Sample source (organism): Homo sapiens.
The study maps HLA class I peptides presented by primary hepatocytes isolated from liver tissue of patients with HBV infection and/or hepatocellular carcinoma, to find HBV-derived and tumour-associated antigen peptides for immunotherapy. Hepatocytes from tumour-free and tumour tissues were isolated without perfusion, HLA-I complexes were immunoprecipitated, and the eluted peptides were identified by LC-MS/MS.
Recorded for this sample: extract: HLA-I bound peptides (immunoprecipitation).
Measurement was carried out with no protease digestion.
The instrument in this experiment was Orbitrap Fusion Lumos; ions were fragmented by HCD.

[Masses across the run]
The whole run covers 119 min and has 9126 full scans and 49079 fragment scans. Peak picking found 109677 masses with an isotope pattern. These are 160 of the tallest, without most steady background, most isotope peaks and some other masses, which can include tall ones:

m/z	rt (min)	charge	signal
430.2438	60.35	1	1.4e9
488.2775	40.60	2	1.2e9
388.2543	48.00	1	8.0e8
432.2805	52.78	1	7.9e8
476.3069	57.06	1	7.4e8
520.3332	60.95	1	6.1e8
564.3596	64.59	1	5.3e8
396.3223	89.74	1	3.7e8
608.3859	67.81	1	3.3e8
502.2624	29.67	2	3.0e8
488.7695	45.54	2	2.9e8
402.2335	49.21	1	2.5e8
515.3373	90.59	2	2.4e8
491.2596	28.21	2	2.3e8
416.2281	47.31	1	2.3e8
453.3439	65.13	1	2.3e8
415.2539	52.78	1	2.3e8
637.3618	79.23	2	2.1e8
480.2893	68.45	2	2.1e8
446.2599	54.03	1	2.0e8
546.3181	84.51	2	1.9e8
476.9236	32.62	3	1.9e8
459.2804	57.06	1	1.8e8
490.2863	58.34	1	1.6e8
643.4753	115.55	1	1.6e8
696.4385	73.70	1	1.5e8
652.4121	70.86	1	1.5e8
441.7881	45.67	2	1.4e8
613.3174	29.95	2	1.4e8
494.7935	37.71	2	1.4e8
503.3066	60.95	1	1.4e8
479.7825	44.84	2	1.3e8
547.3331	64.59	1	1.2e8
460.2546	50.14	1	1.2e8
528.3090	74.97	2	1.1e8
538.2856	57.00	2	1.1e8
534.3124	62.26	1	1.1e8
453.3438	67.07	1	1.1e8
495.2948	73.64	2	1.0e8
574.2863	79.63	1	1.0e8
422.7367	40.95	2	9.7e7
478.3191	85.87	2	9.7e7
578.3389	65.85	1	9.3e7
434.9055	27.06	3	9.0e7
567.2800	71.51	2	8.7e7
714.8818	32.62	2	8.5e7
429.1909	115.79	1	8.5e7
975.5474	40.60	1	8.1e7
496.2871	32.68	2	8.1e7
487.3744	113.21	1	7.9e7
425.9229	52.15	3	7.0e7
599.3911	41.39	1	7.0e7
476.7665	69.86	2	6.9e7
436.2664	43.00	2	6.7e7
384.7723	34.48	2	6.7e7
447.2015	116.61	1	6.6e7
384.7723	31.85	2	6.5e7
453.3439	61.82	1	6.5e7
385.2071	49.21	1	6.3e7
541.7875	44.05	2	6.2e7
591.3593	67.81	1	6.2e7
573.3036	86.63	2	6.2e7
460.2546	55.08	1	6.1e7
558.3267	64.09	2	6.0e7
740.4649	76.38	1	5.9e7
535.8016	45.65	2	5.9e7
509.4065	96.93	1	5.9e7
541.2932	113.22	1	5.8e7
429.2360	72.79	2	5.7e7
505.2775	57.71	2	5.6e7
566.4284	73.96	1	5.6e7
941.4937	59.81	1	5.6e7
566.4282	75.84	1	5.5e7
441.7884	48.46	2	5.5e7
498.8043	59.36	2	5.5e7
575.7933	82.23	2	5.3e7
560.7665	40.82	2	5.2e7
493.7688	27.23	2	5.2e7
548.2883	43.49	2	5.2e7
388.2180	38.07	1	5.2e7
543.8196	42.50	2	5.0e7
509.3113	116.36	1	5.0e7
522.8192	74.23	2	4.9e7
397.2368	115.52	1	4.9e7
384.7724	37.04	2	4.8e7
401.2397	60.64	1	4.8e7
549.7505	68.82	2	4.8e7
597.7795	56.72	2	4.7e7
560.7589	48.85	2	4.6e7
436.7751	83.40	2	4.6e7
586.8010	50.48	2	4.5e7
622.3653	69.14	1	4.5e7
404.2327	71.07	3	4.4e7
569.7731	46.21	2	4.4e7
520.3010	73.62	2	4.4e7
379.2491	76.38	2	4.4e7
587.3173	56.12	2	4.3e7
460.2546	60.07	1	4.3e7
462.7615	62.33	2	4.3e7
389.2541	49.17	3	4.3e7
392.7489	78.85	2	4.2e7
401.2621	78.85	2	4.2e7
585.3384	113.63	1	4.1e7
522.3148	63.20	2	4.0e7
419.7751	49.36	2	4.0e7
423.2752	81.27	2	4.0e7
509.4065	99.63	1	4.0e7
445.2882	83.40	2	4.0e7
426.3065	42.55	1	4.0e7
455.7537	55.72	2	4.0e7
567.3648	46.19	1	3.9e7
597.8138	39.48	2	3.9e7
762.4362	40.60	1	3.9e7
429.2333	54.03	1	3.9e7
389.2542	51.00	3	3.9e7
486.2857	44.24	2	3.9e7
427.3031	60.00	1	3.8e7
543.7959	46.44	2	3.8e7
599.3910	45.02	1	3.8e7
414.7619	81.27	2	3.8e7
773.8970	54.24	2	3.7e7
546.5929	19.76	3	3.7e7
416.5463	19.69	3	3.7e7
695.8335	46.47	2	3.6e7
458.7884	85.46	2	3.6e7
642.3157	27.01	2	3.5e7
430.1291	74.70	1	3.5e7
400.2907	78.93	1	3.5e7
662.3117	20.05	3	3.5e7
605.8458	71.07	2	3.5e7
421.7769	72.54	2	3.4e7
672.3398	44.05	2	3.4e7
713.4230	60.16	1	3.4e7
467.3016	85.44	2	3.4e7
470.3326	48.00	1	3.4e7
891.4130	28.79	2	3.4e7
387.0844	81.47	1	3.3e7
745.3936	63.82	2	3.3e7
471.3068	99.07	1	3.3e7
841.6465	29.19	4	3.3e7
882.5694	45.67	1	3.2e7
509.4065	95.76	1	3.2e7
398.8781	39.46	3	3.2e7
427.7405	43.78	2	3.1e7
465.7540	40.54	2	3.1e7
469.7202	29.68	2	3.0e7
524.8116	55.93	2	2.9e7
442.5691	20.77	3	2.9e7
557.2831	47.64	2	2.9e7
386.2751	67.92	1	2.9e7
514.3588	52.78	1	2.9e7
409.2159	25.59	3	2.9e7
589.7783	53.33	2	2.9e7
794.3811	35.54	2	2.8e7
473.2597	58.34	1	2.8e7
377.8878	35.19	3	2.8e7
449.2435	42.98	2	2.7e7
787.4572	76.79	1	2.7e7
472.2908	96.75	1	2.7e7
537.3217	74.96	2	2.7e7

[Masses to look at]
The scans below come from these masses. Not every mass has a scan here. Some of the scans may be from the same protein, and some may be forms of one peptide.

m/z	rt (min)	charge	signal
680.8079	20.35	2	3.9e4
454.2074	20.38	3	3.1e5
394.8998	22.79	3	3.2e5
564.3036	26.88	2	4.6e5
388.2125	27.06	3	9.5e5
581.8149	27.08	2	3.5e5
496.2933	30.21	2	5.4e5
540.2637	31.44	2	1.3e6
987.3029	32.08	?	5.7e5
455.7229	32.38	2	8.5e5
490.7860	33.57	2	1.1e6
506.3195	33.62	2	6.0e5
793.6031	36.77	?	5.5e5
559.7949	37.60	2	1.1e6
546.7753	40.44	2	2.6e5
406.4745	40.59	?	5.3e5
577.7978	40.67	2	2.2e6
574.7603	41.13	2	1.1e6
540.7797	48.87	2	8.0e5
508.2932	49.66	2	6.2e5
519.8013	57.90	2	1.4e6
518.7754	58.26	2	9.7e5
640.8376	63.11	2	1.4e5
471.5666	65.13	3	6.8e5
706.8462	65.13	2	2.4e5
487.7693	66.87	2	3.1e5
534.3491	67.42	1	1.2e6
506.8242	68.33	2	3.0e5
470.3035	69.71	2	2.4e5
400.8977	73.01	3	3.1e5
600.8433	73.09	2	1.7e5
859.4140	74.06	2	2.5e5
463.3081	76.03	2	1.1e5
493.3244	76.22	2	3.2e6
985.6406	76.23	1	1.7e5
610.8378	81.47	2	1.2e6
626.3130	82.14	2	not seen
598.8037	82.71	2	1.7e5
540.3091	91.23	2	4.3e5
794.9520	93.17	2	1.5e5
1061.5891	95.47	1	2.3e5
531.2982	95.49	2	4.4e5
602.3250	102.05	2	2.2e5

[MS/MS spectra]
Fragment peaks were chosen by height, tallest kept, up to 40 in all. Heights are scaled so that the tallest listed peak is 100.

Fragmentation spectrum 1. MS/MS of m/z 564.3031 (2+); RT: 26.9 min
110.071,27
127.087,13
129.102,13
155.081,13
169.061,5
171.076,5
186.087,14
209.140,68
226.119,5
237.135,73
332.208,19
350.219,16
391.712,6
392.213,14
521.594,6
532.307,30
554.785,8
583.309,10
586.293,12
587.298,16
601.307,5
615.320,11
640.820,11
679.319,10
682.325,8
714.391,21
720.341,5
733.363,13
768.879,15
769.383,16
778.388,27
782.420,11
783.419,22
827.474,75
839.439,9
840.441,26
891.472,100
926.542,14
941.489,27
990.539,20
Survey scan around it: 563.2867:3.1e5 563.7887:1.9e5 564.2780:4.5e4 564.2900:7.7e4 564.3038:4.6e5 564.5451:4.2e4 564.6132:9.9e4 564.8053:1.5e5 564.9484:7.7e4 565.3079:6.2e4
Peptide: HVIVM[+15.9949]AATNR
Match probability: 0.99
Assigned peaks: 679.319 is y6 | 778.388 is y7 | 891.472 is y8 | 990.539 is y9 | 237.135 is b2 | 350.219 is b3 | 839.439 is b8 | 615.320 is y6-CH4SO | 714.391 is y7-CH4SO | 827.474 is y8-CH4SO | 926.542 is y9-CH4SO | 332.208 is b3-H2O | 209.140 is a2 | 532.307 is p-CH4SO²⁺ | 110.071 is Imm-H

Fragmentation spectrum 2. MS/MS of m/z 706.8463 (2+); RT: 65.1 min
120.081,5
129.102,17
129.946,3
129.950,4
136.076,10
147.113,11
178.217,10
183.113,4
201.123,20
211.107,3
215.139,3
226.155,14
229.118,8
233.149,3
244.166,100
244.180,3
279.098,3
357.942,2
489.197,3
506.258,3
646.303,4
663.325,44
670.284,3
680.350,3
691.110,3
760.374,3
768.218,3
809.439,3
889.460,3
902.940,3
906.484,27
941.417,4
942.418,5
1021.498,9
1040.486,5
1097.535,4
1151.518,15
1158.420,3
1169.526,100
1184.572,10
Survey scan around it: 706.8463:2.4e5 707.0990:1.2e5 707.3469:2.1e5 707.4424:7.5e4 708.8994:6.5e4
Peptide: EVYDPFRFDPK
Match probability: 0.99
Assigned peaks: 147.113 is y1 | 244.166 is y2 | 506.258 is y4 | 809.439 is y6 | 906.484 is y7 | 1021.498 is y8 | 1184.572 is y9 | 229.118 is b2 | 1169.526 is b9 | 129.102 is y1-H2O | 226.155 is y2-H2O | 889.460 is y7-NH3 | 211.107 is b2-H2O | 489.197 is b4-H2O | 1151.518 is b9-H2O | 201.123 is a2 | 279.098 is internal-YD | 663.325 is internal-PFRFD | 760.374 is internal-PFRFDP | 120.081 is Imm-F | 136.076 is Imm-Y

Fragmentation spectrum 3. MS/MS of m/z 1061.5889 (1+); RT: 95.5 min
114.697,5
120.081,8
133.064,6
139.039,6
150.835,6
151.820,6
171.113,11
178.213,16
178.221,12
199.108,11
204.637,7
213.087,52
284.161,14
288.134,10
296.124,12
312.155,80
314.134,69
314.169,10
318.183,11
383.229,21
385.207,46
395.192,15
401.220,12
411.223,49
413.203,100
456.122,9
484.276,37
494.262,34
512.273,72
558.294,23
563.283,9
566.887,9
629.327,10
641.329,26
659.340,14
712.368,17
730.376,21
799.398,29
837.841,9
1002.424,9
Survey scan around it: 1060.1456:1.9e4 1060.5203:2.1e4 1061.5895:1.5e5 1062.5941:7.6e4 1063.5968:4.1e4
Peptide: TPDVVFASIL
Match probability: 0.99
Assigned peaks: 199.108 is b2 | 314.134 is b3 | 413.203 is b4 | 512.273 is b5 | 659.340 is b6 | 730.376 is b7 | 494.262 is b5-H2O | 641.329 is b6-H2O | 712.368 is b7-H2O | 799.398 is b8-H2O | 171.113 is a2 | 385.207 is a4 | 484.276 is a5 | 213.087 is internal-PD | 312.155 is internal-PDV | 314.169 is internal-DVV | 318.183 is internal-VFA | 411.223 is internal-PDVV | 558.294 is internal-PDVVF | 629.327 is internal-PDVVFA | 120.081 is Imm-F

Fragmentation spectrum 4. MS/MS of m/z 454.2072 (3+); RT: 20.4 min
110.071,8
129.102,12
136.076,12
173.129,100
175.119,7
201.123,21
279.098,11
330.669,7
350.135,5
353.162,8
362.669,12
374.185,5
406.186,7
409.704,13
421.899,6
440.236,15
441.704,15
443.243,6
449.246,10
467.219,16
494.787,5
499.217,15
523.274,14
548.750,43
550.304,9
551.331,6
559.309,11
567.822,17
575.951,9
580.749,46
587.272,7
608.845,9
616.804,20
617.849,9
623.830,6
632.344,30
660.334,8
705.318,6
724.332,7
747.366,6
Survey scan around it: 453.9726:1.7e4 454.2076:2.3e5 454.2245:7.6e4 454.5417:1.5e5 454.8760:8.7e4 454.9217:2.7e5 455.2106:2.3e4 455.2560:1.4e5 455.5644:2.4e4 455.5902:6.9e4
Peptide: TVYDASHM[+15.9949]GHAR
Match probability: 0.99
Assigned peaks: 175.119 is y1 | 440.236 is y4 | 587.272 is y5 | 724.332 is y6 | 362.669 is y6²⁺ | 406.186 is y7²⁺ | 441.704 is y8²⁺ | 499.217 is y9²⁺ | 580.749 is y10²⁺ | 201.123 is b2 | 523.274 is y5-CH4SO | 660.334 is y6-CH4SO | 330.669 is y6-CH4SO²⁺ | 747.366 is y7-CH4SO | 374.185 is y7-CH4SO²⁺ | 409.704 is y8-CH4SO²⁺ | 467.219 is y9-CH4SO²⁺ | 548.750 is y10-CH4SO²⁺ | 173.129 is a2 | 279.098 is internal-YD | 350.135 is internal-YDA | 110.071 is Imm-H | 136.076 is Imm-Y

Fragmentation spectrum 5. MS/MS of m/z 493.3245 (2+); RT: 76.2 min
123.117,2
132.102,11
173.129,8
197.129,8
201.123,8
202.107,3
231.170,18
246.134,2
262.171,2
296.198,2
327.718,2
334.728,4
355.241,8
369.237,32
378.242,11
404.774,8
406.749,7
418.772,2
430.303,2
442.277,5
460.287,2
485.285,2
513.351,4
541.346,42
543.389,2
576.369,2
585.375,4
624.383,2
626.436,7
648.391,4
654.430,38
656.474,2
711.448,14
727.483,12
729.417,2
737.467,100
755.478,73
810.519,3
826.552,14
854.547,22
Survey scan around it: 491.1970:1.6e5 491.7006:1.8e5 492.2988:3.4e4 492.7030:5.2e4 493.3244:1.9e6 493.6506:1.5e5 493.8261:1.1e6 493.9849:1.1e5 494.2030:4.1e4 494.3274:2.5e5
Peptide: RVVSVLTVL
Match probability: 0.99
Assigned peaks: 132.102 is y1 | 231.170 is y2 | 442.277 is b4 | 541.346 is b5 | 654.430 is b6 | 327.718 is b6²⁺ | 755.478 is b7 | 378.242 is b7²⁺ | 854.547 is b8 | 262.171 is b5-H2O²⁺ | 737.467 is b7-H2O | 369.237 is b7-H2O²⁺ | 418.772 is b8-H2O²⁺ | 513.351 is a5 | 626.436 is a6 | 727.483 is a7 | 826.552 is a8 | 173.129 is internal-TV-CO | 201.123 is internal-TV

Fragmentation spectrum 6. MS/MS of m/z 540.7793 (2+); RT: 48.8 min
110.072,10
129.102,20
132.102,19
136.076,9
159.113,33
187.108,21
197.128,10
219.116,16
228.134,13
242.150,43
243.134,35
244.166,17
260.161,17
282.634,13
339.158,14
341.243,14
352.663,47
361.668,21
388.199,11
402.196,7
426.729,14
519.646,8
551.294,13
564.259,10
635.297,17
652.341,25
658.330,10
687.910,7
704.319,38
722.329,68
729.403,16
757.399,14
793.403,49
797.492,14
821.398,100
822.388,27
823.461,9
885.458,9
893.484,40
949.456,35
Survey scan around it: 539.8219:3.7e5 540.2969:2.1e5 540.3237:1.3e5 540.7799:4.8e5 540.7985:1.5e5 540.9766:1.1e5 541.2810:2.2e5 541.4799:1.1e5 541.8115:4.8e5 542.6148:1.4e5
Peptide: RPYM[+15.9949]ASVQL
Match probability: 0.99
Assigned peaks: 132.102 is y1 | 260.161 is y2 | 564.259 is b4 | 282.634 is b4²⁺ | 635.297 is b5 | 722.329 is b6 | 361.668 is b6²⁺ | 821.398 is b7 | 949.456 is b8 | 242.150 is y2-H2O | 243.134 is y2-NH3 | 658.330 is b6-CH4SO | 704.319 is b6-H2O | 352.663 is b6-H2O²⁺ | 757.399 is b7-CH4SO | 402.196 is b7-H2O²⁺ | 885.458 is b8-CH4SO | 793.403 is a7 | 159.113 is internal-SV-CO | 187.108 is internal-SV | 228.134 is internal-VQ | 136.076 is Imm-Y

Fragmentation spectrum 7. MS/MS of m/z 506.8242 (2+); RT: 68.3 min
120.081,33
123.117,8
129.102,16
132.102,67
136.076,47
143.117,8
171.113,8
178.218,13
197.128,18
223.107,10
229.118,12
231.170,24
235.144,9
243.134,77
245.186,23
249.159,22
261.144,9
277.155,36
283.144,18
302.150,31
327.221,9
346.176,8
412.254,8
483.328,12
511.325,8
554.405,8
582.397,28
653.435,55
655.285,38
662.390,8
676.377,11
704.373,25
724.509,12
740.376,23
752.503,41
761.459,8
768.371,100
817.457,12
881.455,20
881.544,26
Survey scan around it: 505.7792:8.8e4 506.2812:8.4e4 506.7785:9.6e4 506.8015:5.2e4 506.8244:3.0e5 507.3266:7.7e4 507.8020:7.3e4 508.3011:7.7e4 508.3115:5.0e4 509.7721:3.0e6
Peptide: KIIQVAVEL
Match probability: 0.98
Assigned peaks: 132.102 is y1 | 261.144 is y2 | 483.328 is b4 | 582.397 is b5 | 653.435 is b6 | 327.221 is b6²⁺ | 752.503 is b7 | 881.544 is b8 | 243.134 is y2-H2O | 554.405 is a5 | 724.509 is a7 | 412.254 is internal-IQVA

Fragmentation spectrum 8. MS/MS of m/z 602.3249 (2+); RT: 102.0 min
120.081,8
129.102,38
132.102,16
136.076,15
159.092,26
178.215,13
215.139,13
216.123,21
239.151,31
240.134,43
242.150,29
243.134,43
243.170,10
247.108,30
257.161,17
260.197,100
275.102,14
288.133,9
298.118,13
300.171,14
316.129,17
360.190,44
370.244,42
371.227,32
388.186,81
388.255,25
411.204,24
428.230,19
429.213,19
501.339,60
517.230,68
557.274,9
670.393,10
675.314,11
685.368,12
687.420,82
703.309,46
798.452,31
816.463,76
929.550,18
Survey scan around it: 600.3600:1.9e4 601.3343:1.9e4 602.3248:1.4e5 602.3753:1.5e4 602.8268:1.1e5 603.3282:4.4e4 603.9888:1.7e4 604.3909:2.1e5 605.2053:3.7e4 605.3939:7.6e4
Peptide: [-17.0265]-QYIEWLQKL
Match probability: 0.99
Assigned peaks: 132.102 is y1 | 260.197 is y2 | 388.255 is y3 | 501.339 is y4 | 687.420 is y5 | 816.463 is y6 | 929.550 is y7 | 275.102 is b2 | 388.186 is b3 | 517.230 is b4 | 703.309 is b5 | 243.170 is y2-NH3 | 370.244 is y3-H2O | 371.227 is y3-NH3 | 670.393 is y5-NH3 | 798.452 is y6-H2O | 247.108 is a2 | 360.190 is a3 | 675.314 is a5 | 215.139 is internal-IE-CO | 242.150 is internal-LQ | 243.134 is internal-IE | 257.161 is internal-QK | 288.133 is internal-EW-CO | 298.118 is internal-EW-H2O | 300.171 is internal-WL | 316.129 is internal-EW | 411.204 is internal-IEW-H2O | 428.230 is internal-WLQ | 429.213 is internal-IEW | 557.274 is internal-EWLQ | 136.076 is Imm-Y | 159.092 is Imm-W

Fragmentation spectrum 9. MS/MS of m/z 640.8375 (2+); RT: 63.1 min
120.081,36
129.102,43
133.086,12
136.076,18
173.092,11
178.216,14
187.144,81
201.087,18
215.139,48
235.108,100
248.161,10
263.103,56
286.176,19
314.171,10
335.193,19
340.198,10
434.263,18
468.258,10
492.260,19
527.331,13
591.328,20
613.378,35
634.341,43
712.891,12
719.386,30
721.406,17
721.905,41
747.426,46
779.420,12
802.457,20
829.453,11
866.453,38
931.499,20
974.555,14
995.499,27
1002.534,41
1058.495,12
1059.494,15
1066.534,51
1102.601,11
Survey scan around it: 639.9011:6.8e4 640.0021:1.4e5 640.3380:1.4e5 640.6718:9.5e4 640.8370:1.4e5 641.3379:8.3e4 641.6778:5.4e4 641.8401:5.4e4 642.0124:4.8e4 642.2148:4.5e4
Peptide: TLAEFQVIM[+15.9949]GR
Match probability: 0.99
Assigned peaks: 492.260 is y4 | 591.328 is y5 | 719.386 is y6 | 866.453 is y7 | 995.499 is y8 | 1066.534 is y9 | 215.139 is b2 | 286.176 is b3 | 527.331 is y5-CH4SO | 802.457 is y7-CH4SO | 931.499 is y8-CH4SO | 1002.534 is y9-CH4SO | 187.144 is a2 | 314.171 is internal-LAE | 120.081 is Imm-F

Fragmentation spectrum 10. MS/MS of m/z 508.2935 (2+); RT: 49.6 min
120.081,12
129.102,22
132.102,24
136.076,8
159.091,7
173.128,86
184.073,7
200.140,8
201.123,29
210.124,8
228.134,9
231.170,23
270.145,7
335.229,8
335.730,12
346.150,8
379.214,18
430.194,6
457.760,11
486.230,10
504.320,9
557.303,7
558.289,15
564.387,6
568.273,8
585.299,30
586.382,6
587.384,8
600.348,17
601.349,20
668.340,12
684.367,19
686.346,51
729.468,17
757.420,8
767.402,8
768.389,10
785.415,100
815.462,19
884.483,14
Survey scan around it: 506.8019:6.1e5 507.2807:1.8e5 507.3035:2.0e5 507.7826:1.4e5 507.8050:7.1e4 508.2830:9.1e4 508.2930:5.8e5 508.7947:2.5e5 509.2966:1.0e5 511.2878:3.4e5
Peptide: SINDKQVVL
Match probability: 0.99
Assigned peaks: 132.102 is y1 | 231.170 is y2 | 815.462 is y7 | 201.123 is b2 | 430.194 is b4 | 558.289 is b5 | 686.346 is b6 | 785.415 is b7 | 884.483 is b8 | 668.340 is b6-H2O | 767.402 is b7-H2O | 768.389 is b7-NH3 | 173.128 is a2 | 757.420 is a7 | 200.140 is internal-IN-CO | 228.134 is internal-IN | 486.230 is internal-NDKQ

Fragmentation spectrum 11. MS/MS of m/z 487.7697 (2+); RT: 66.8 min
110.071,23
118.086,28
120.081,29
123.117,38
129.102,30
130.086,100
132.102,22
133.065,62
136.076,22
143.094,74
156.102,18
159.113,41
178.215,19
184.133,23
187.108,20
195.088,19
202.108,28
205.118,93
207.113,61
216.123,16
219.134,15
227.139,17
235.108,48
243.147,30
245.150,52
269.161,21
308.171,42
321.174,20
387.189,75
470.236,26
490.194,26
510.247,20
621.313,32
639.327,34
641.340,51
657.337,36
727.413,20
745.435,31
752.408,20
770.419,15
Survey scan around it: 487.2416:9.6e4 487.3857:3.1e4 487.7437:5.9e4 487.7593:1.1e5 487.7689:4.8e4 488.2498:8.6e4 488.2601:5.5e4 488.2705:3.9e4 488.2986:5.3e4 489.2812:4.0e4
Peptide: GHLFTTISV
Match probability: 0.99
Assigned peaks: 118.086 is y1 | 205.118 is y2 | 195.088 is b2 | 308.171 is b3 | 657.337 is b6 | 770.419 is b7 | 187.108 is y2-H2O | 639.327 is b6-H2O | 752.408 is b7-H2O | 110.071 is Imm-H | 120.081 is Imm-F

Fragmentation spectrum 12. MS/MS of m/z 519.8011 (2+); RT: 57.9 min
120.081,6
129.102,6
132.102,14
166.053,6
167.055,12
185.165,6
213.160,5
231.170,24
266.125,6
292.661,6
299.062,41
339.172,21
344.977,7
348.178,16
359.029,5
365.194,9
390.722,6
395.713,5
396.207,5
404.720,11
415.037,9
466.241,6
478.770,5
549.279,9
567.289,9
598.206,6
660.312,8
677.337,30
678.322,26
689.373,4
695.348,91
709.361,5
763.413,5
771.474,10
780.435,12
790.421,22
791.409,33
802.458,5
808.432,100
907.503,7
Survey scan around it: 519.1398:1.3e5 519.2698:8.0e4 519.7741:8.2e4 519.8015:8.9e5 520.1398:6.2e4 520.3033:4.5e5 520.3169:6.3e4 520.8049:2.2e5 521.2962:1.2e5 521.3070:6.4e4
Peptide: QHVTTQLVL
Match probability: 0.99
Assigned peaks: 132.102 is y1 | 231.170 is y2 | 266.125 is b2 | 365.194 is b3 | 466.241 is b4 | 567.289 is b5 | 695.348 is b6 | 348.178 is b6²⁺ | 808.432 is b7 | 404.720 is b7²⁺ | 907.503 is b8 | 213.160 is y2-H2O | 549.279 is b5-H2O | 677.337 is b6-H2O | 678.322 is b6-NH3 | 339.172 is b6-H2O²⁺ | 790.421 is b7-H2O | 791.409 is b7-NH3 | 395.713 is b7-H2O²⁺ | 396.207 is b7-NH3²⁺ | 780.435 is a7

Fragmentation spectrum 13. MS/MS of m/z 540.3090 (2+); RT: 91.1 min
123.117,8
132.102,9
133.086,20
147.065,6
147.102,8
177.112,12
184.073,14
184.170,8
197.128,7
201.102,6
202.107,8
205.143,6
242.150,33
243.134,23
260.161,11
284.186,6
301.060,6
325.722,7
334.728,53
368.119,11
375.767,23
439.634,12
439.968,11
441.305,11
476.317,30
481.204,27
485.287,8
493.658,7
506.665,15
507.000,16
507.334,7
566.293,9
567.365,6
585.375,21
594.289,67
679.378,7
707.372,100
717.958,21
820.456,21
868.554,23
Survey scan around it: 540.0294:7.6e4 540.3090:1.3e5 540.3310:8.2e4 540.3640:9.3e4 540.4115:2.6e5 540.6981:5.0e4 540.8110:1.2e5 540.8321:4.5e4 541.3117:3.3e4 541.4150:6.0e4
Peptide: DHDLLLLQL
Match probability: 0.99
Assigned peaks: 132.102 is y1 | 260.161 is y2 | 368.119 is b3 | 481.204 is b4 | 594.289 is b5 | 707.372 is b6 | 820.456 is b7 | 242.150 is y2-H2O | 243.134 is y2-NH3 | 566.293 is a5 | 679.378 is a6

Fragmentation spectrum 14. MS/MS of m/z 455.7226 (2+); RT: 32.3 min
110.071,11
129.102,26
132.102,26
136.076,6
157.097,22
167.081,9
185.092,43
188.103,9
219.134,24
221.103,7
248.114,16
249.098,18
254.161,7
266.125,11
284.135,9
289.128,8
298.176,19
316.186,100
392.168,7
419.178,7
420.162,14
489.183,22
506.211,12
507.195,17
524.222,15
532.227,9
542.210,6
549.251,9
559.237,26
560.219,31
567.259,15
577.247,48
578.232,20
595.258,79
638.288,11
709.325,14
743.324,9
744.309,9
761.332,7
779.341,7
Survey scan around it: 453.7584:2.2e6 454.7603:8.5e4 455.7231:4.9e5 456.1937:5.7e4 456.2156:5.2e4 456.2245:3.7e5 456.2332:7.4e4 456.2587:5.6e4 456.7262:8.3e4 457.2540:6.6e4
Peptide: QHGNSAPSL
Match probability: 0.99
Assigned peaks: 132.102 is y1 | 219.134 is y2 | 316.186 is y3 | 266.125 is b2 | 524.222 is b5 | 595.258 is b6 | 779.341 is b8 | 298.176 is y3-H2O | 248.114 is b2-H2O | 249.098 is b2-NH3 | 419.178 is b4-H2O | 420.162 is b4-NH3 | 506.211 is b5-H2O | 507.195 is b5-NH3 | 577.247 is b6-H2O | 578.232 is b6-NH3 | 289.128 is b6-H2O²⁺ | 761.332 is b8-H2O | 157.097 is internal-PS-CO | 167.081 is internal-PS-H2O | 185.092 is internal-PS | 110.071 is Imm-H

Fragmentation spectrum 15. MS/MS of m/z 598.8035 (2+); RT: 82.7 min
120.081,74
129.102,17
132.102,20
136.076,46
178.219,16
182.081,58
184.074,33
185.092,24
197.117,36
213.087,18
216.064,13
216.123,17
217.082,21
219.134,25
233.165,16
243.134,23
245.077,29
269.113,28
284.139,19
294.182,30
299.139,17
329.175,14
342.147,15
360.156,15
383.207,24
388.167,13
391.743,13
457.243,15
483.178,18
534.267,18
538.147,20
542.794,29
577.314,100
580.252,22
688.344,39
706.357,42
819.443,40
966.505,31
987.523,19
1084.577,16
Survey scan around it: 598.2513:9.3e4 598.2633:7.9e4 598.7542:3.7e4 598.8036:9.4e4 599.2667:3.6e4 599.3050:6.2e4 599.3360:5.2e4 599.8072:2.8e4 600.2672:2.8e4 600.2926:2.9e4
Peptide: ETFLEPWFK
Match probability: 0.99
Assigned peaks: 294.182 is y2 | 577.314 is y4 | 706.357 is y5 | 819.443 is y6 | 966.505 is y7 | 129.102 is y1-H2O | 688.344 is y5-H2O | 213.087 is b2-H2O | 360.156 is b3-H2O | 120.081 is Imm-F

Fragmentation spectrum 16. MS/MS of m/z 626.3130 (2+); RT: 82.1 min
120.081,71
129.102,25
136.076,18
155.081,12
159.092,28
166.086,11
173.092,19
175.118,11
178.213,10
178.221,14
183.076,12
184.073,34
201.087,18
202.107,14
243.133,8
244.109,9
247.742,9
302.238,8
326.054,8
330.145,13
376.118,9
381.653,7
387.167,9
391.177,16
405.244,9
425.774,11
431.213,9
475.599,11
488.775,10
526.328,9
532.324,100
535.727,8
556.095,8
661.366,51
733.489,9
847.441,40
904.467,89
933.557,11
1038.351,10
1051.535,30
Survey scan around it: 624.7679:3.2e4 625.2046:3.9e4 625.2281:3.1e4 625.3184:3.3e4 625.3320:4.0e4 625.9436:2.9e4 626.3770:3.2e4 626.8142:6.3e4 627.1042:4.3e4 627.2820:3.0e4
Peptide: EAFGWEPFIR
Match probability: 0.99
Assigned peaks: 175.118 is y1 | 532.324 is y4 | 661.366 is y5 | 847.441 is y6 | 904.467 is y7 | 1051.535 is y8 | 201.087 is b2 | 183.076 is b2-H2O | 330.145 is b3-H2O | 387.167 is b4-H2O | 173.092 is a2 | 244.109 is internal-GW | 391.177 is internal-FGW | 120.081 is Imm-F | 159.092 is Imm-W

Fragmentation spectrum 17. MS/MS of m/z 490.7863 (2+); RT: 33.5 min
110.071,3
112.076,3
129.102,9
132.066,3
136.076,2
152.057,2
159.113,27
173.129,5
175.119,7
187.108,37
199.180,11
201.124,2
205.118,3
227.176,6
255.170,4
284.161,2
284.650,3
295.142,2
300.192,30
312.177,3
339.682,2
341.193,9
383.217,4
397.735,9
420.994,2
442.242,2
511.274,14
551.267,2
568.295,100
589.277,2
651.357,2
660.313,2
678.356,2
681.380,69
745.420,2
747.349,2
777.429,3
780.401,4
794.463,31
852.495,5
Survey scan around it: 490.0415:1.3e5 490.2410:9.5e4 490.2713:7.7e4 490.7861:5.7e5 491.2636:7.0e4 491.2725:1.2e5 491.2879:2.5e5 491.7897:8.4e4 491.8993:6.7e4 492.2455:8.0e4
Peptide: SVILGGAAHR
Match probability: 0.99
Assigned peaks: 175.119 is y1 | 312.177 is y2 | 383.217 is y3 | 511.274 is y5 | 568.295 is y6 | 284.650 is y6²⁺ | 681.380 is y7 | 341.193 is y7²⁺ | 794.463 is y8 | 397.735 is y8²⁺ | 187.108 is b2 | 300.192 is b3 | 551.267 is y6-NH3 | 777.429 is y8-NH3 | 159.113 is a2 | 199.180 is internal-IL-CO | 227.176 is internal-IL | 110.071 is Imm-H

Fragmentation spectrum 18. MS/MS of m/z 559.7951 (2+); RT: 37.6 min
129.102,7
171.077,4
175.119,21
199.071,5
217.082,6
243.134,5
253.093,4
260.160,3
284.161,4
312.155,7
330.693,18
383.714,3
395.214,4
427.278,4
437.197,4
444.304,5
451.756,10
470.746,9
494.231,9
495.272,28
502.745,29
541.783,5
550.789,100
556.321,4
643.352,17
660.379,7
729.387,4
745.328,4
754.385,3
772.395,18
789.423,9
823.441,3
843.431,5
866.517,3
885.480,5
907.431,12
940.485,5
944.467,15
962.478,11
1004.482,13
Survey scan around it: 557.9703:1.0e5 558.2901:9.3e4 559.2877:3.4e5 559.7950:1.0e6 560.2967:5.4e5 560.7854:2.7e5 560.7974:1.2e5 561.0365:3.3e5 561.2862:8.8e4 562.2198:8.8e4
Peptide: ESIESEIRR
Match probability: 0.98
Assigned peaks: 175.119 is y1 | 444.304 is y3 | 660.379 is y5 | 330.693 is y5²⁺ | 789.423 is y6 | 395.214 is y6²⁺ | 451.756 is y7²⁺ | 495.272 is y8²⁺ | 217.082 is b2 | 944.467 is b8 | 427.278 is y3-NH3 | 556.321 is y4-NH3 | 643.352 is y5-NH3 | 772.395 is y6-NH3 | 885.480 is y7-NH3 | 199.071 is b2-H2O | 312.155 is b3-H2O | 550.789 is p-H2O²⁺ | 243.134 is internal-IE

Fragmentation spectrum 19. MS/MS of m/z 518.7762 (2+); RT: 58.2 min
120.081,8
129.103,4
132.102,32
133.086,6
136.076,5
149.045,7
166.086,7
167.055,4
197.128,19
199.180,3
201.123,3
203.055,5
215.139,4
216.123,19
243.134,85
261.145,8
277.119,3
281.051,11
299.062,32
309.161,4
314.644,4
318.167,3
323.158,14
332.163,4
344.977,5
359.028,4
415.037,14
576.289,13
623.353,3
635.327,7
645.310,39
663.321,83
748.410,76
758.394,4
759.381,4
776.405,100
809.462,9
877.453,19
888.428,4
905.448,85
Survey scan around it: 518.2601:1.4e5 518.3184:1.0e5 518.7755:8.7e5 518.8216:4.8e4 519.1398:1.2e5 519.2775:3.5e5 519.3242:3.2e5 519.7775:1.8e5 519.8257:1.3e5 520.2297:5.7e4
Peptide: RTFNGSIEL
Match probability: 0.99
Assigned peaks: 132.102 is y1 | 261.145 is y2 | 576.289 is b5 | 663.321 is b6 | 332.163 is b6²⁺ | 776.405 is b7 | 905.448 is b8 | 243.134 is y2-H2O | 645.310 is b6-H2O | 323.158 is b6-H2O²⁺ | 758.394 is b7-H2O | 759.381 is b7-NH3 | 888.428 is b8-NH3 | 635.327 is a6 | 748.410 is a7 | 877.453 is a8 | 201.123 is internal-SI | 120.081 is Imm-F

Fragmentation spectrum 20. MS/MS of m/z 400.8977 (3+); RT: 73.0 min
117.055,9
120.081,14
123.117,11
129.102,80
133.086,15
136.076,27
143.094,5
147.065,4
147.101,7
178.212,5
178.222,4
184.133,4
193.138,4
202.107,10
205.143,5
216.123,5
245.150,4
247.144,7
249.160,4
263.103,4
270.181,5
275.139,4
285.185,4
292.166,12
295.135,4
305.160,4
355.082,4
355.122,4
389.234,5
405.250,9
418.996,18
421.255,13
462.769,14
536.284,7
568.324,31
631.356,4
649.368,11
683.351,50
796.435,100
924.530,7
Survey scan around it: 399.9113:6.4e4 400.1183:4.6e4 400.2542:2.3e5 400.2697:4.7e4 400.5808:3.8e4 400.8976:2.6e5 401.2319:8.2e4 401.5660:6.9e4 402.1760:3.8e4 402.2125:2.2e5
Peptide: IYKIDFVRF
Match probability: 0.99
Assigned peaks: 421.255 is y3 | 568.324 is y4 | 683.351 is y5 | 796.435 is y6 | 924.530 is y7 | 462.769 is y7²⁺ | 405.250 is b3 | 305.160 is y2-NH3 | 249.160 is a2 | 247.144 is internal-FV | 263.103 is internal-DF | 292.166 is internal-YK | 120.081 is Imm-F | 136.076 is Imm-Y

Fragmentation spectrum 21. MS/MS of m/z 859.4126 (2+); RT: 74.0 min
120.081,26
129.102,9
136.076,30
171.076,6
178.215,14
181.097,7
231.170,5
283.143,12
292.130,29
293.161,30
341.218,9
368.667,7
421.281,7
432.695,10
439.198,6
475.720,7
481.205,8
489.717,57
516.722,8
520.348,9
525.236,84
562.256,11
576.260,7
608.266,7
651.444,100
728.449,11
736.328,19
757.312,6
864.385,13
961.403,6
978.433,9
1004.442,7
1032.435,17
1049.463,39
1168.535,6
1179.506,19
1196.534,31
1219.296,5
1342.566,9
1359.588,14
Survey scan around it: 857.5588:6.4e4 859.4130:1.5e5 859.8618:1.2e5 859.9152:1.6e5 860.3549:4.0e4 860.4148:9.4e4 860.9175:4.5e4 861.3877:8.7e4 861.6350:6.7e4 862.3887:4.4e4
Peptide: not identified

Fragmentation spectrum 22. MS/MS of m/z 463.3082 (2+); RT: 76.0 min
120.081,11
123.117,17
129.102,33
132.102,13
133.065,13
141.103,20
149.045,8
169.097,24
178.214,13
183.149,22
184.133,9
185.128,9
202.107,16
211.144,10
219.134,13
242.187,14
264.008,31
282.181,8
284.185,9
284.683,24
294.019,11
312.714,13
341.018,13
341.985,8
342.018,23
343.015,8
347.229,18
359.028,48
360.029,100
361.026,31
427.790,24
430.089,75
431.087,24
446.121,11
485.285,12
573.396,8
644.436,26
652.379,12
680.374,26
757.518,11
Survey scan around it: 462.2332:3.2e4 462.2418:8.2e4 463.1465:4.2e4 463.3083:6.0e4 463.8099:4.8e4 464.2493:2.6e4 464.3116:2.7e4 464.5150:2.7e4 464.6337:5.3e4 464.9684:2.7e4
Peptide: APIALLKSL
Match probability: 0.99
Assigned peaks: 132.102 is y1 | 219.134 is y2 | 347.229 is y3 | 573.396 is y5 | 644.436 is y6 | 757.518 is y7 | 427.790 is y8²⁺ | 169.097 is b2 | 282.181 is b3 | 141.103 is a2

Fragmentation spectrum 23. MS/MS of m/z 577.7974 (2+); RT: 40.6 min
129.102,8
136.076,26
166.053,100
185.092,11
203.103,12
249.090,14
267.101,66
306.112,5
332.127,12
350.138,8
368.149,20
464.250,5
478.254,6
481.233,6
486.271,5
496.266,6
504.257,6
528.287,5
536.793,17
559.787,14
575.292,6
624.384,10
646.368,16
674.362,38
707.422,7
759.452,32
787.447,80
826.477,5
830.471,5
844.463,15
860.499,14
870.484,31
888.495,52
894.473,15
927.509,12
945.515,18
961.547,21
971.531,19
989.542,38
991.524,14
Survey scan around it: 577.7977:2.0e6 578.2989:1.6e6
Peptide: YPSRAVITTM[+15.9949]
Match probability: 0.99
Assigned peaks: 166.053 is y1 | 267.101 is y2 | 368.149 is y3 | 481.233 is y4 | 894.473 is y8 | 991.524 is y9 | 496.266 is y9²⁺ | 504.257 is b4 | 575.292 is b5 | 674.362 is b6 | 787.447 is b7 | 888.495 is b8 | 989.542 is b9 | 203.103 is y2-CH4SO | 249.090 is y2-H2O | 350.138 is y3-H2O | 830.471 is y8-CH4SO | 870.484 is b8-H2O | 971.531 is b9-H2O | 486.271 is b9-H2O²⁺ | 646.368 is a6 | 759.452 is a7 | 860.499 is a8 | 961.547 is a9 | 185.092 is internal-PS | 624.384 is internal-PSRAVI | 136.076 is Imm-Y

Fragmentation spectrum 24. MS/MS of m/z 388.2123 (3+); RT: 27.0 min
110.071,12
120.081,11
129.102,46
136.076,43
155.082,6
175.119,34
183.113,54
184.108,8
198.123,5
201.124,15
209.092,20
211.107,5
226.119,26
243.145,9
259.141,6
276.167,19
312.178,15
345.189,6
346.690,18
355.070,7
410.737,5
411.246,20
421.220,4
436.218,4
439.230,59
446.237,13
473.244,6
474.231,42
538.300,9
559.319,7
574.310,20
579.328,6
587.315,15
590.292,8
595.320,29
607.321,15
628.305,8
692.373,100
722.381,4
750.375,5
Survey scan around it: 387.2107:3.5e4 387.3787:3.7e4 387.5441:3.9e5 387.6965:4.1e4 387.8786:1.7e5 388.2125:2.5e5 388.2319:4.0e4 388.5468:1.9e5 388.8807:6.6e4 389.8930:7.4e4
Peptide: EVNKPGVYTR
Match probability: 0.99
Assigned peaks: 175.119 is y1 | 276.167 is y2 | 439.230 is y3 | 538.300 is y4 | 595.320 is y5 | 692.373 is y6 | 346.690 is y6²⁺ | 410.737 is y7²⁺ | 259.141 is y2-NH3 | 421.220 is y3-H2O | 211.107 is b2-H2O | 607.321 is b6-H2O | 201.124 is a2 | 155.082 is internal-PG | 243.145 is internal-NK | 136.076 is Imm-Y
Apparently also in the isolation window: RTSEIYVHR (3+, m/z 387.54): 312.178 is y2 | 345.189 is b3 | 411.246 is y3 | 474.231 is b4 | 574.310 is y4 | 587.315 is b5 | 750.375 is b6

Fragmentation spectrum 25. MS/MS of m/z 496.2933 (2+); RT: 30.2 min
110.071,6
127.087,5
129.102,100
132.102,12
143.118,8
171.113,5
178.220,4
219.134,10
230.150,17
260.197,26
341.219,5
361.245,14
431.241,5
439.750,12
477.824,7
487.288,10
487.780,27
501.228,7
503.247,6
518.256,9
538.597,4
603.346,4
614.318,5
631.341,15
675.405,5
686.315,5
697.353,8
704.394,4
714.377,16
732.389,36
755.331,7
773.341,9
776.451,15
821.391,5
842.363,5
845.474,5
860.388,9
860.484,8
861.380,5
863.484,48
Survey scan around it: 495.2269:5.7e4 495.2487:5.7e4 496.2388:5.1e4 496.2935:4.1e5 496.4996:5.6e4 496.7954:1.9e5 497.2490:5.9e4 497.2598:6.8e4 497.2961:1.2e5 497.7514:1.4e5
Peptide: KSTSNITKL
Match probability: 0.99
Assigned peaks: 132.102 is y1 | 260.197 is y2 | 361.245 is y3 | 675.405 is y6 | 776.451 is y7 | 863.484 is y8 | 518.256 is b5 | 631.341 is b6 | 732.389 is b7 | 860.484 is b8 | 845.474 is y8-H2O | 501.228 is b5-NH3 | 614.318 is b6-NH3 | 714.377 is b7-H2O | 603.346 is a6 | 704.394 is a7 | 487.288 is p-H2O²⁺ | 487.780 is p-NH3²⁺ | 230.150 is internal-TK

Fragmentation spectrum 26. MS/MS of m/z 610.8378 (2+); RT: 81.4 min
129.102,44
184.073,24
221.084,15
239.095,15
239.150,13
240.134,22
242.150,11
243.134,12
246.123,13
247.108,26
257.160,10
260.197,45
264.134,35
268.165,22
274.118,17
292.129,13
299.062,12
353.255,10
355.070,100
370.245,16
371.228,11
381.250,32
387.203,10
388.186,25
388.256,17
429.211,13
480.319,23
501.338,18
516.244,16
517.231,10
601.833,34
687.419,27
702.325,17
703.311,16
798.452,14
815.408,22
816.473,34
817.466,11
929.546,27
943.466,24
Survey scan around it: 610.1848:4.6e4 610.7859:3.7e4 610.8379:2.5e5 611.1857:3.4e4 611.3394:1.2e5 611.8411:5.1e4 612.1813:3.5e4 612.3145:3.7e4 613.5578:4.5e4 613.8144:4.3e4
Relative to scan 8, this peptide measures about 17.03 Da heavier. Recurring here: that scan's y2, y3, y4, y5 and y7. Shifted by that mass: that scan's b2 to 292.129.
Peptide: QYIEWLQKL
Match probability: 0.99
Assigned peaks: 260.197 is y2 | 388.256 is y3 | 501.338 is y4 | 687.419 is y5 | 929.546 is y7 | 292.129 is b2 | 370.245 is y3-H2O | 371.228 is y3-NH3 | 798.452 is y6-H2O | 274.118 is b2-H2O | 387.203 is b3-H2O | 388.186 is b3-NH3 | 516.244 is b4-H2O | 517.231 is b4-NH3 | 702.325 is b5-H2O | 703.311 is b5-NH3 | 815.408 is b6-H2O | 943.466 is b7-H2O | 264.134 is a2 | 601.833 is p-H2O²⁺ | 242.150 is internal-LQ | 243.134 is internal-IE | 257.160 is internal-QK | 429.211 is internal-IEW

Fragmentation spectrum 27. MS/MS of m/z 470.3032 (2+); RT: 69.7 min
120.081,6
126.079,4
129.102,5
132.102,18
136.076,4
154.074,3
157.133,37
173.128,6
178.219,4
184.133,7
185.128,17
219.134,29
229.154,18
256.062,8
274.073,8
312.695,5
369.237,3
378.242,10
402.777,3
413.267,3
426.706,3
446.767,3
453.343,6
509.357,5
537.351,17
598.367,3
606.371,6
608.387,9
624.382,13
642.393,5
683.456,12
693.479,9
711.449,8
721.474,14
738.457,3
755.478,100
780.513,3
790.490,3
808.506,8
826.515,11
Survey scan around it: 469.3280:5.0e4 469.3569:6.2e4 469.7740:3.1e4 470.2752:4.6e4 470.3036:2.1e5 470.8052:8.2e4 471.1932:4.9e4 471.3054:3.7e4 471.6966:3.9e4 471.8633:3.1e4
Peptide: LAPRLGISL
Match probability: 0.98
Assigned peaks: 132.102 is y1 | 219.134 is y2 | 755.478 is y7 | 378.242 is y7²⁺ | 826.515 is y8 | 185.128 is b2 | 608.387 is b6 | 721.474 is b7 | 808.506 is b8 | 738.457 is y7-NH3 | 369.237 is y7-H2O²⁺ | 790.490 is b8-H2O | 157.133 is a2 | 693.479 is a7 | 780.513 is a8 | 537.351 is internal-PRLGI | 624.382 is internal-PRLGIS

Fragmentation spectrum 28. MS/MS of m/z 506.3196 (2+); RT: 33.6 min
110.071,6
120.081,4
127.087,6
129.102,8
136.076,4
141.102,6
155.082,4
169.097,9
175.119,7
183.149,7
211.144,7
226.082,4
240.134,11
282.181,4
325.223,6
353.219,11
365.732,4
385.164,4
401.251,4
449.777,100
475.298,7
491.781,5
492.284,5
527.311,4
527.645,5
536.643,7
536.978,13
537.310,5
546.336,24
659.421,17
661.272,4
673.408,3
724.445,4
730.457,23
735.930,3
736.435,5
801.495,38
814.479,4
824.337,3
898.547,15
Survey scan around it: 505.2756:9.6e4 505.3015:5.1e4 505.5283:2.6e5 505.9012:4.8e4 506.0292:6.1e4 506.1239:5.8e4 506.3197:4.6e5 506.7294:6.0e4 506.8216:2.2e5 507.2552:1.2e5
Peptide: IPAAIATAKR
Match probability: 0.99
Assigned peaks: 175.119 is y1 | 475.298 is y4 | 546.336 is y5 | 659.421 is y6 | 730.457 is y7 | 365.732 is y7²⁺ | 801.495 is y8 | 401.251 is y8²⁺ | 898.547 is y9 | 449.777 is y9²⁺ | 211.144 is b2 | 282.181 is b3 | 353.219 is b4 | 183.149 is a2 | 325.223 is a4 | 141.102 is internal-PA-CO | 169.097 is internal-PA | 240.134 is internal-PAA

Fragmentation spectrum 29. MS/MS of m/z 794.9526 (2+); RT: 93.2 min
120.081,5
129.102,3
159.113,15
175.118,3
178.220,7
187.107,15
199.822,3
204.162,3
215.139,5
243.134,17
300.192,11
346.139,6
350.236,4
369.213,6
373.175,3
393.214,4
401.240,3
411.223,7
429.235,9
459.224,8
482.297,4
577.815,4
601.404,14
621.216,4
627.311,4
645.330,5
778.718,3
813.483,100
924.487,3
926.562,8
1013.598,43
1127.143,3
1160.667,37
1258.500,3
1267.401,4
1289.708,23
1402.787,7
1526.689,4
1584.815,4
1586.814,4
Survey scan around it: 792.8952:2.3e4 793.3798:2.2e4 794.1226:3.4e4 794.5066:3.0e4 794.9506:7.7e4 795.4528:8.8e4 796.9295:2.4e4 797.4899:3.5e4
Peptide: SVIEFSIPDSLLIR
Match probability: 0.99
Assigned peaks: 175.118 is y1 | 601.404 is y5 | 813.483 is y7 | 926.562 is y8 | 1013.598 is y9 | 1160.667 is y10 | 1289.708 is y11 | 1402.787 is y12 | 187.107 is b2 | 300.192 is b3 | 429.235 is b4 | 411.223 is b4-H2O | 159.113 is a2 | 401.240 is a4 | 215.139 is internal-IE-CO | 243.134 is internal-IE | 120.081 is Imm-F

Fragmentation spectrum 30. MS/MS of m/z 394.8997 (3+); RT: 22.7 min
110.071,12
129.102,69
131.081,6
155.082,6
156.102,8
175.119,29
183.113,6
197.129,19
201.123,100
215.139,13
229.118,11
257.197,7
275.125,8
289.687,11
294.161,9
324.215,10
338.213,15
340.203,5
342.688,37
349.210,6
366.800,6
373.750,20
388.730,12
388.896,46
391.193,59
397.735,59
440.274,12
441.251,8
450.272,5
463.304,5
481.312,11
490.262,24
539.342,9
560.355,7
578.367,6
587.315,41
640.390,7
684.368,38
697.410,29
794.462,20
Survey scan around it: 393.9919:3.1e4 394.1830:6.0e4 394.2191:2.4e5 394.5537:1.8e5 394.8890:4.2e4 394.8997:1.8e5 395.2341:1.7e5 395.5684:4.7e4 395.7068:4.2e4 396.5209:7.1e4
Peptide: EIKKPPVSER
Match probability: 0.99
Assigned peaks: 175.119 is y1 | 391.193 is y3 | 490.262 is y4 | 587.315 is y5 | 294.161 is y5²⁺ | 684.368 is y6 | 342.688 is y6²⁺ | 481.312 is b4-H2O | 578.367 is b5-H2O | 289.687 is b5-H2O²⁺ | 338.213 is b6-H2O²⁺ | 215.139 is a2 | 388.896 is p-H2O³⁺ | 197.129 is internal-PV | 257.197 is internal-KK

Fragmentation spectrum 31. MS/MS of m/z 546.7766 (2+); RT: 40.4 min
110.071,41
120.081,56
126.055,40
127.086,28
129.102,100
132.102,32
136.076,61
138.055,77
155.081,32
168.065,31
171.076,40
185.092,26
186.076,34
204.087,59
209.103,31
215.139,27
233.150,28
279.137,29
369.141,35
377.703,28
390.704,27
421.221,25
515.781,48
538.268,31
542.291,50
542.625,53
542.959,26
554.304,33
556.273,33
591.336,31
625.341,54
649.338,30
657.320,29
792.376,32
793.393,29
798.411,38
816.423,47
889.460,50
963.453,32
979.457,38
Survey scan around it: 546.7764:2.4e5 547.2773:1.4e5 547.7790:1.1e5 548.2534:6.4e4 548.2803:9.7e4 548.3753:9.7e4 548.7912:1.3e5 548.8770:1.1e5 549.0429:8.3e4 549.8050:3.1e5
Peptide: GAPGGQASPHLT
Match probability: 0.30
Lower-ranked matches: [-17.0265]-QAADVAIEHR [0.25]
The evidence is split between these peptides.
Assigned peaks (best match): 233.150 is y2 | 554.304 is y5 | 625.341 is y6 | 215.139 is y2-H2O | 793.393 is y8-NH3 | 538.268 is p-NH3²⁺ | 110.071 is Imm-H

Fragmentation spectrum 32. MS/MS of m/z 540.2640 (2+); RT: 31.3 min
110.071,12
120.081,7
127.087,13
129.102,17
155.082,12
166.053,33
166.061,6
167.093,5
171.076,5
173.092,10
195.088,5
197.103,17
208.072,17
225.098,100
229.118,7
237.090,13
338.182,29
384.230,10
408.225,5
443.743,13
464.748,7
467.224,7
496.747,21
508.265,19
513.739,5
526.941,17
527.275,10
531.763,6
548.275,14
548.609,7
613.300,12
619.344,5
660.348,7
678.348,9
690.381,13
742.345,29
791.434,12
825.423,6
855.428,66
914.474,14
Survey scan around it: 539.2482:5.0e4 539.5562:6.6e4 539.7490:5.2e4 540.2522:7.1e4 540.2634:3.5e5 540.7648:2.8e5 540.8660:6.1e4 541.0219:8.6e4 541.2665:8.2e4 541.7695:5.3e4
Peptide: SHLEKTFAM[+15.9949]
Match probability: 0.99
Assigned peaks: 166.053 is y1 | 237.090 is y2 | 613.300 is y5 | 742.345 is y6 | 855.428 is y7 | 496.747 is y8²⁺ | 225.098 is b2 | 338.182 is b3 | 467.224 is b4 | 914.474 is b8 | 173.092 is y2-CH4SO | 678.348 is y6-CH4SO | 791.434 is y7-CH4SO | 464.748 is y8-CH4SO²⁺ | 825.423 is b7-H2O | 197.103 is a2 | 508.265 is p-CH4SO²⁺ | 110.071 is Imm-H | 120.081 is Imm-F

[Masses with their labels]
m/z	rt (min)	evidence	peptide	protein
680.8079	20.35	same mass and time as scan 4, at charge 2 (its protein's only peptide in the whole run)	TVYDASHM[+15.9949]GHAR	CARS1 (rests on one peptide)
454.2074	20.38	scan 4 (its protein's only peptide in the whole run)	TVYDASHM[+15.9949]GHAR	CARS1 (rests on one peptide)
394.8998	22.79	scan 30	EIKKPPVSER	UNC119
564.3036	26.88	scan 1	HVIVM[+15.9949]AATNR	VCP
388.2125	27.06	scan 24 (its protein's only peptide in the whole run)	EVNKPGVYTR	TMPRSS3 (rests on one peptide)
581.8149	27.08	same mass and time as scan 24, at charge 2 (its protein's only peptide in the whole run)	EVNKPGVYTR	TMPRSS3 (rests on one peptide)
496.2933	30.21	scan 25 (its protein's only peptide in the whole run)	KSTSNITKL	NR1D1 (rests on one peptide)
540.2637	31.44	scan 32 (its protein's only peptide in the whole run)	SHLEKTFAM[+15.9949]	HPS5 (rests on one peptide)
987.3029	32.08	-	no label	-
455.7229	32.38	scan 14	QHGNSAPSL	SYNRG
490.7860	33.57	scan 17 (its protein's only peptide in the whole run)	SVILGGAAHR	INHBC (rests on one peptide)
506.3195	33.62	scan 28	IPAAIATAKR	UBXN4
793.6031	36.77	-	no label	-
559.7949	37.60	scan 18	ESIESEIRR	VCP
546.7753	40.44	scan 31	GAPGGQASPHLT (only a guess)	-
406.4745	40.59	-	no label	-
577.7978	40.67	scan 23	YPSRAVITTM[+15.9949]	KDSR
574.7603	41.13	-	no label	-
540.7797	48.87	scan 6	RPYM[+15.9949]ASVQL	CFD
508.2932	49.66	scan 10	SINDKQVVL	KDSR
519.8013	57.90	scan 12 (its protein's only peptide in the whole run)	QHVTTQLVL	RHBDF2 (rests on one peptide)
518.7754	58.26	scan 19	RTFNGSIEL	ARHGEF2
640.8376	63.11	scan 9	TLAEFQVIM[+15.9949]GR	TCAF1
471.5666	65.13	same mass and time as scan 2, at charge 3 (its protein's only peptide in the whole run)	EVYDPFRFDPK	CYP4F3 (rests on one peptide)
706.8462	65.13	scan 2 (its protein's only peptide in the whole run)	EVYDPFRFDPK	CYP4F3 (rests on one peptide)
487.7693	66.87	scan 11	GHLFTTISV	ARHGEF2
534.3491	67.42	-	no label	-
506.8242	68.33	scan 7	KIIQVAVEL	BCAR3
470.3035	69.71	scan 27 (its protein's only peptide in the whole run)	LAPRLGISL	CTU1 (rests on one peptide)
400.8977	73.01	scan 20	IYKIDFVRF	UNC119
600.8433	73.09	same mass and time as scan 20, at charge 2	IYKIDFVRF	UNC119
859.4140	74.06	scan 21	no label	-
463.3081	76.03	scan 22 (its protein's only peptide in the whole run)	APIALLKSL	CDIPT (rests on one peptide)
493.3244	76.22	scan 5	RVVSVLTVL	Immunoglobulin gamma-1 heavy chain (P0DOX5) (or a close relative)
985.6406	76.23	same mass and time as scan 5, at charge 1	RVVSVLTVL	Immunoglobulin gamma-1 heavy chain (P0DOX5) (or a close relative)
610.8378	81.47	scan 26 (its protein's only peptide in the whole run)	QYIEWLQKL	F7 (rests on one peptide)
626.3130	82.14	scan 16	EAFGWEPFIR	TCAF1
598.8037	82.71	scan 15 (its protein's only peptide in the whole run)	ETFLEPWFK	THUMPD1 (rests on one peptide)
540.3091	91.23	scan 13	DHDLLLLQL	CFD
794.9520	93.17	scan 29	SVIEFSIPDSLLIR	AK2
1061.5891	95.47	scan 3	TPDVVFASIL	AK2
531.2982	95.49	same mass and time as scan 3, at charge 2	TPDVVFASIL	AK2
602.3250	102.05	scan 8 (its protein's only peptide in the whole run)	[-17.0265]-QYIEWLQKL	F7 (rests on one peptide)

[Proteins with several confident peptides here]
- Scans 1 and 18: 2 peptides of Transitional endoplasmic reticulum ATPase (VCP, P55072). These scans cover residues 340-349 and 701-709 of its 806 residues.
- Scans 3 and 29: 2 peptides of Adenylate kinase 2, mitochondrial (AK2, P54819). These scans cover residues 124-137 and 215-224 of its 239 residues.
- Scans 6 and 13: 2 peptides of Complement factor D (CFD, P00746). These scans cover residues 37-45 and 112-120 of its 253 residues.
- Scans 9 and 16: 2 peptides of TRPM8 channel-associated factor 1 (TCAF1, Q9Y4C2). These scans cover residues 417-427 and 838-847 of its 921 residues.
- Scans 10 and 23: 2 peptides of 3-ketodihydrosphingosine reductase (KDSR, Q06136). These scans cover residues 80-88 and 151-160 of its 332 residues.
- Scans 11 and 19: 2 peptides of Rho guanine nucleotide exchange factor 2 (ARHGEF2, Q92974). These scans cover residues 39-47 and 706-714 of its 986 residues.
- Scans 20 and 30: 2 peptides of Protein unc-119 homolog A (UNC119, Q13432). These scans cover residues 83-91 and 104-113 of its 240 residues.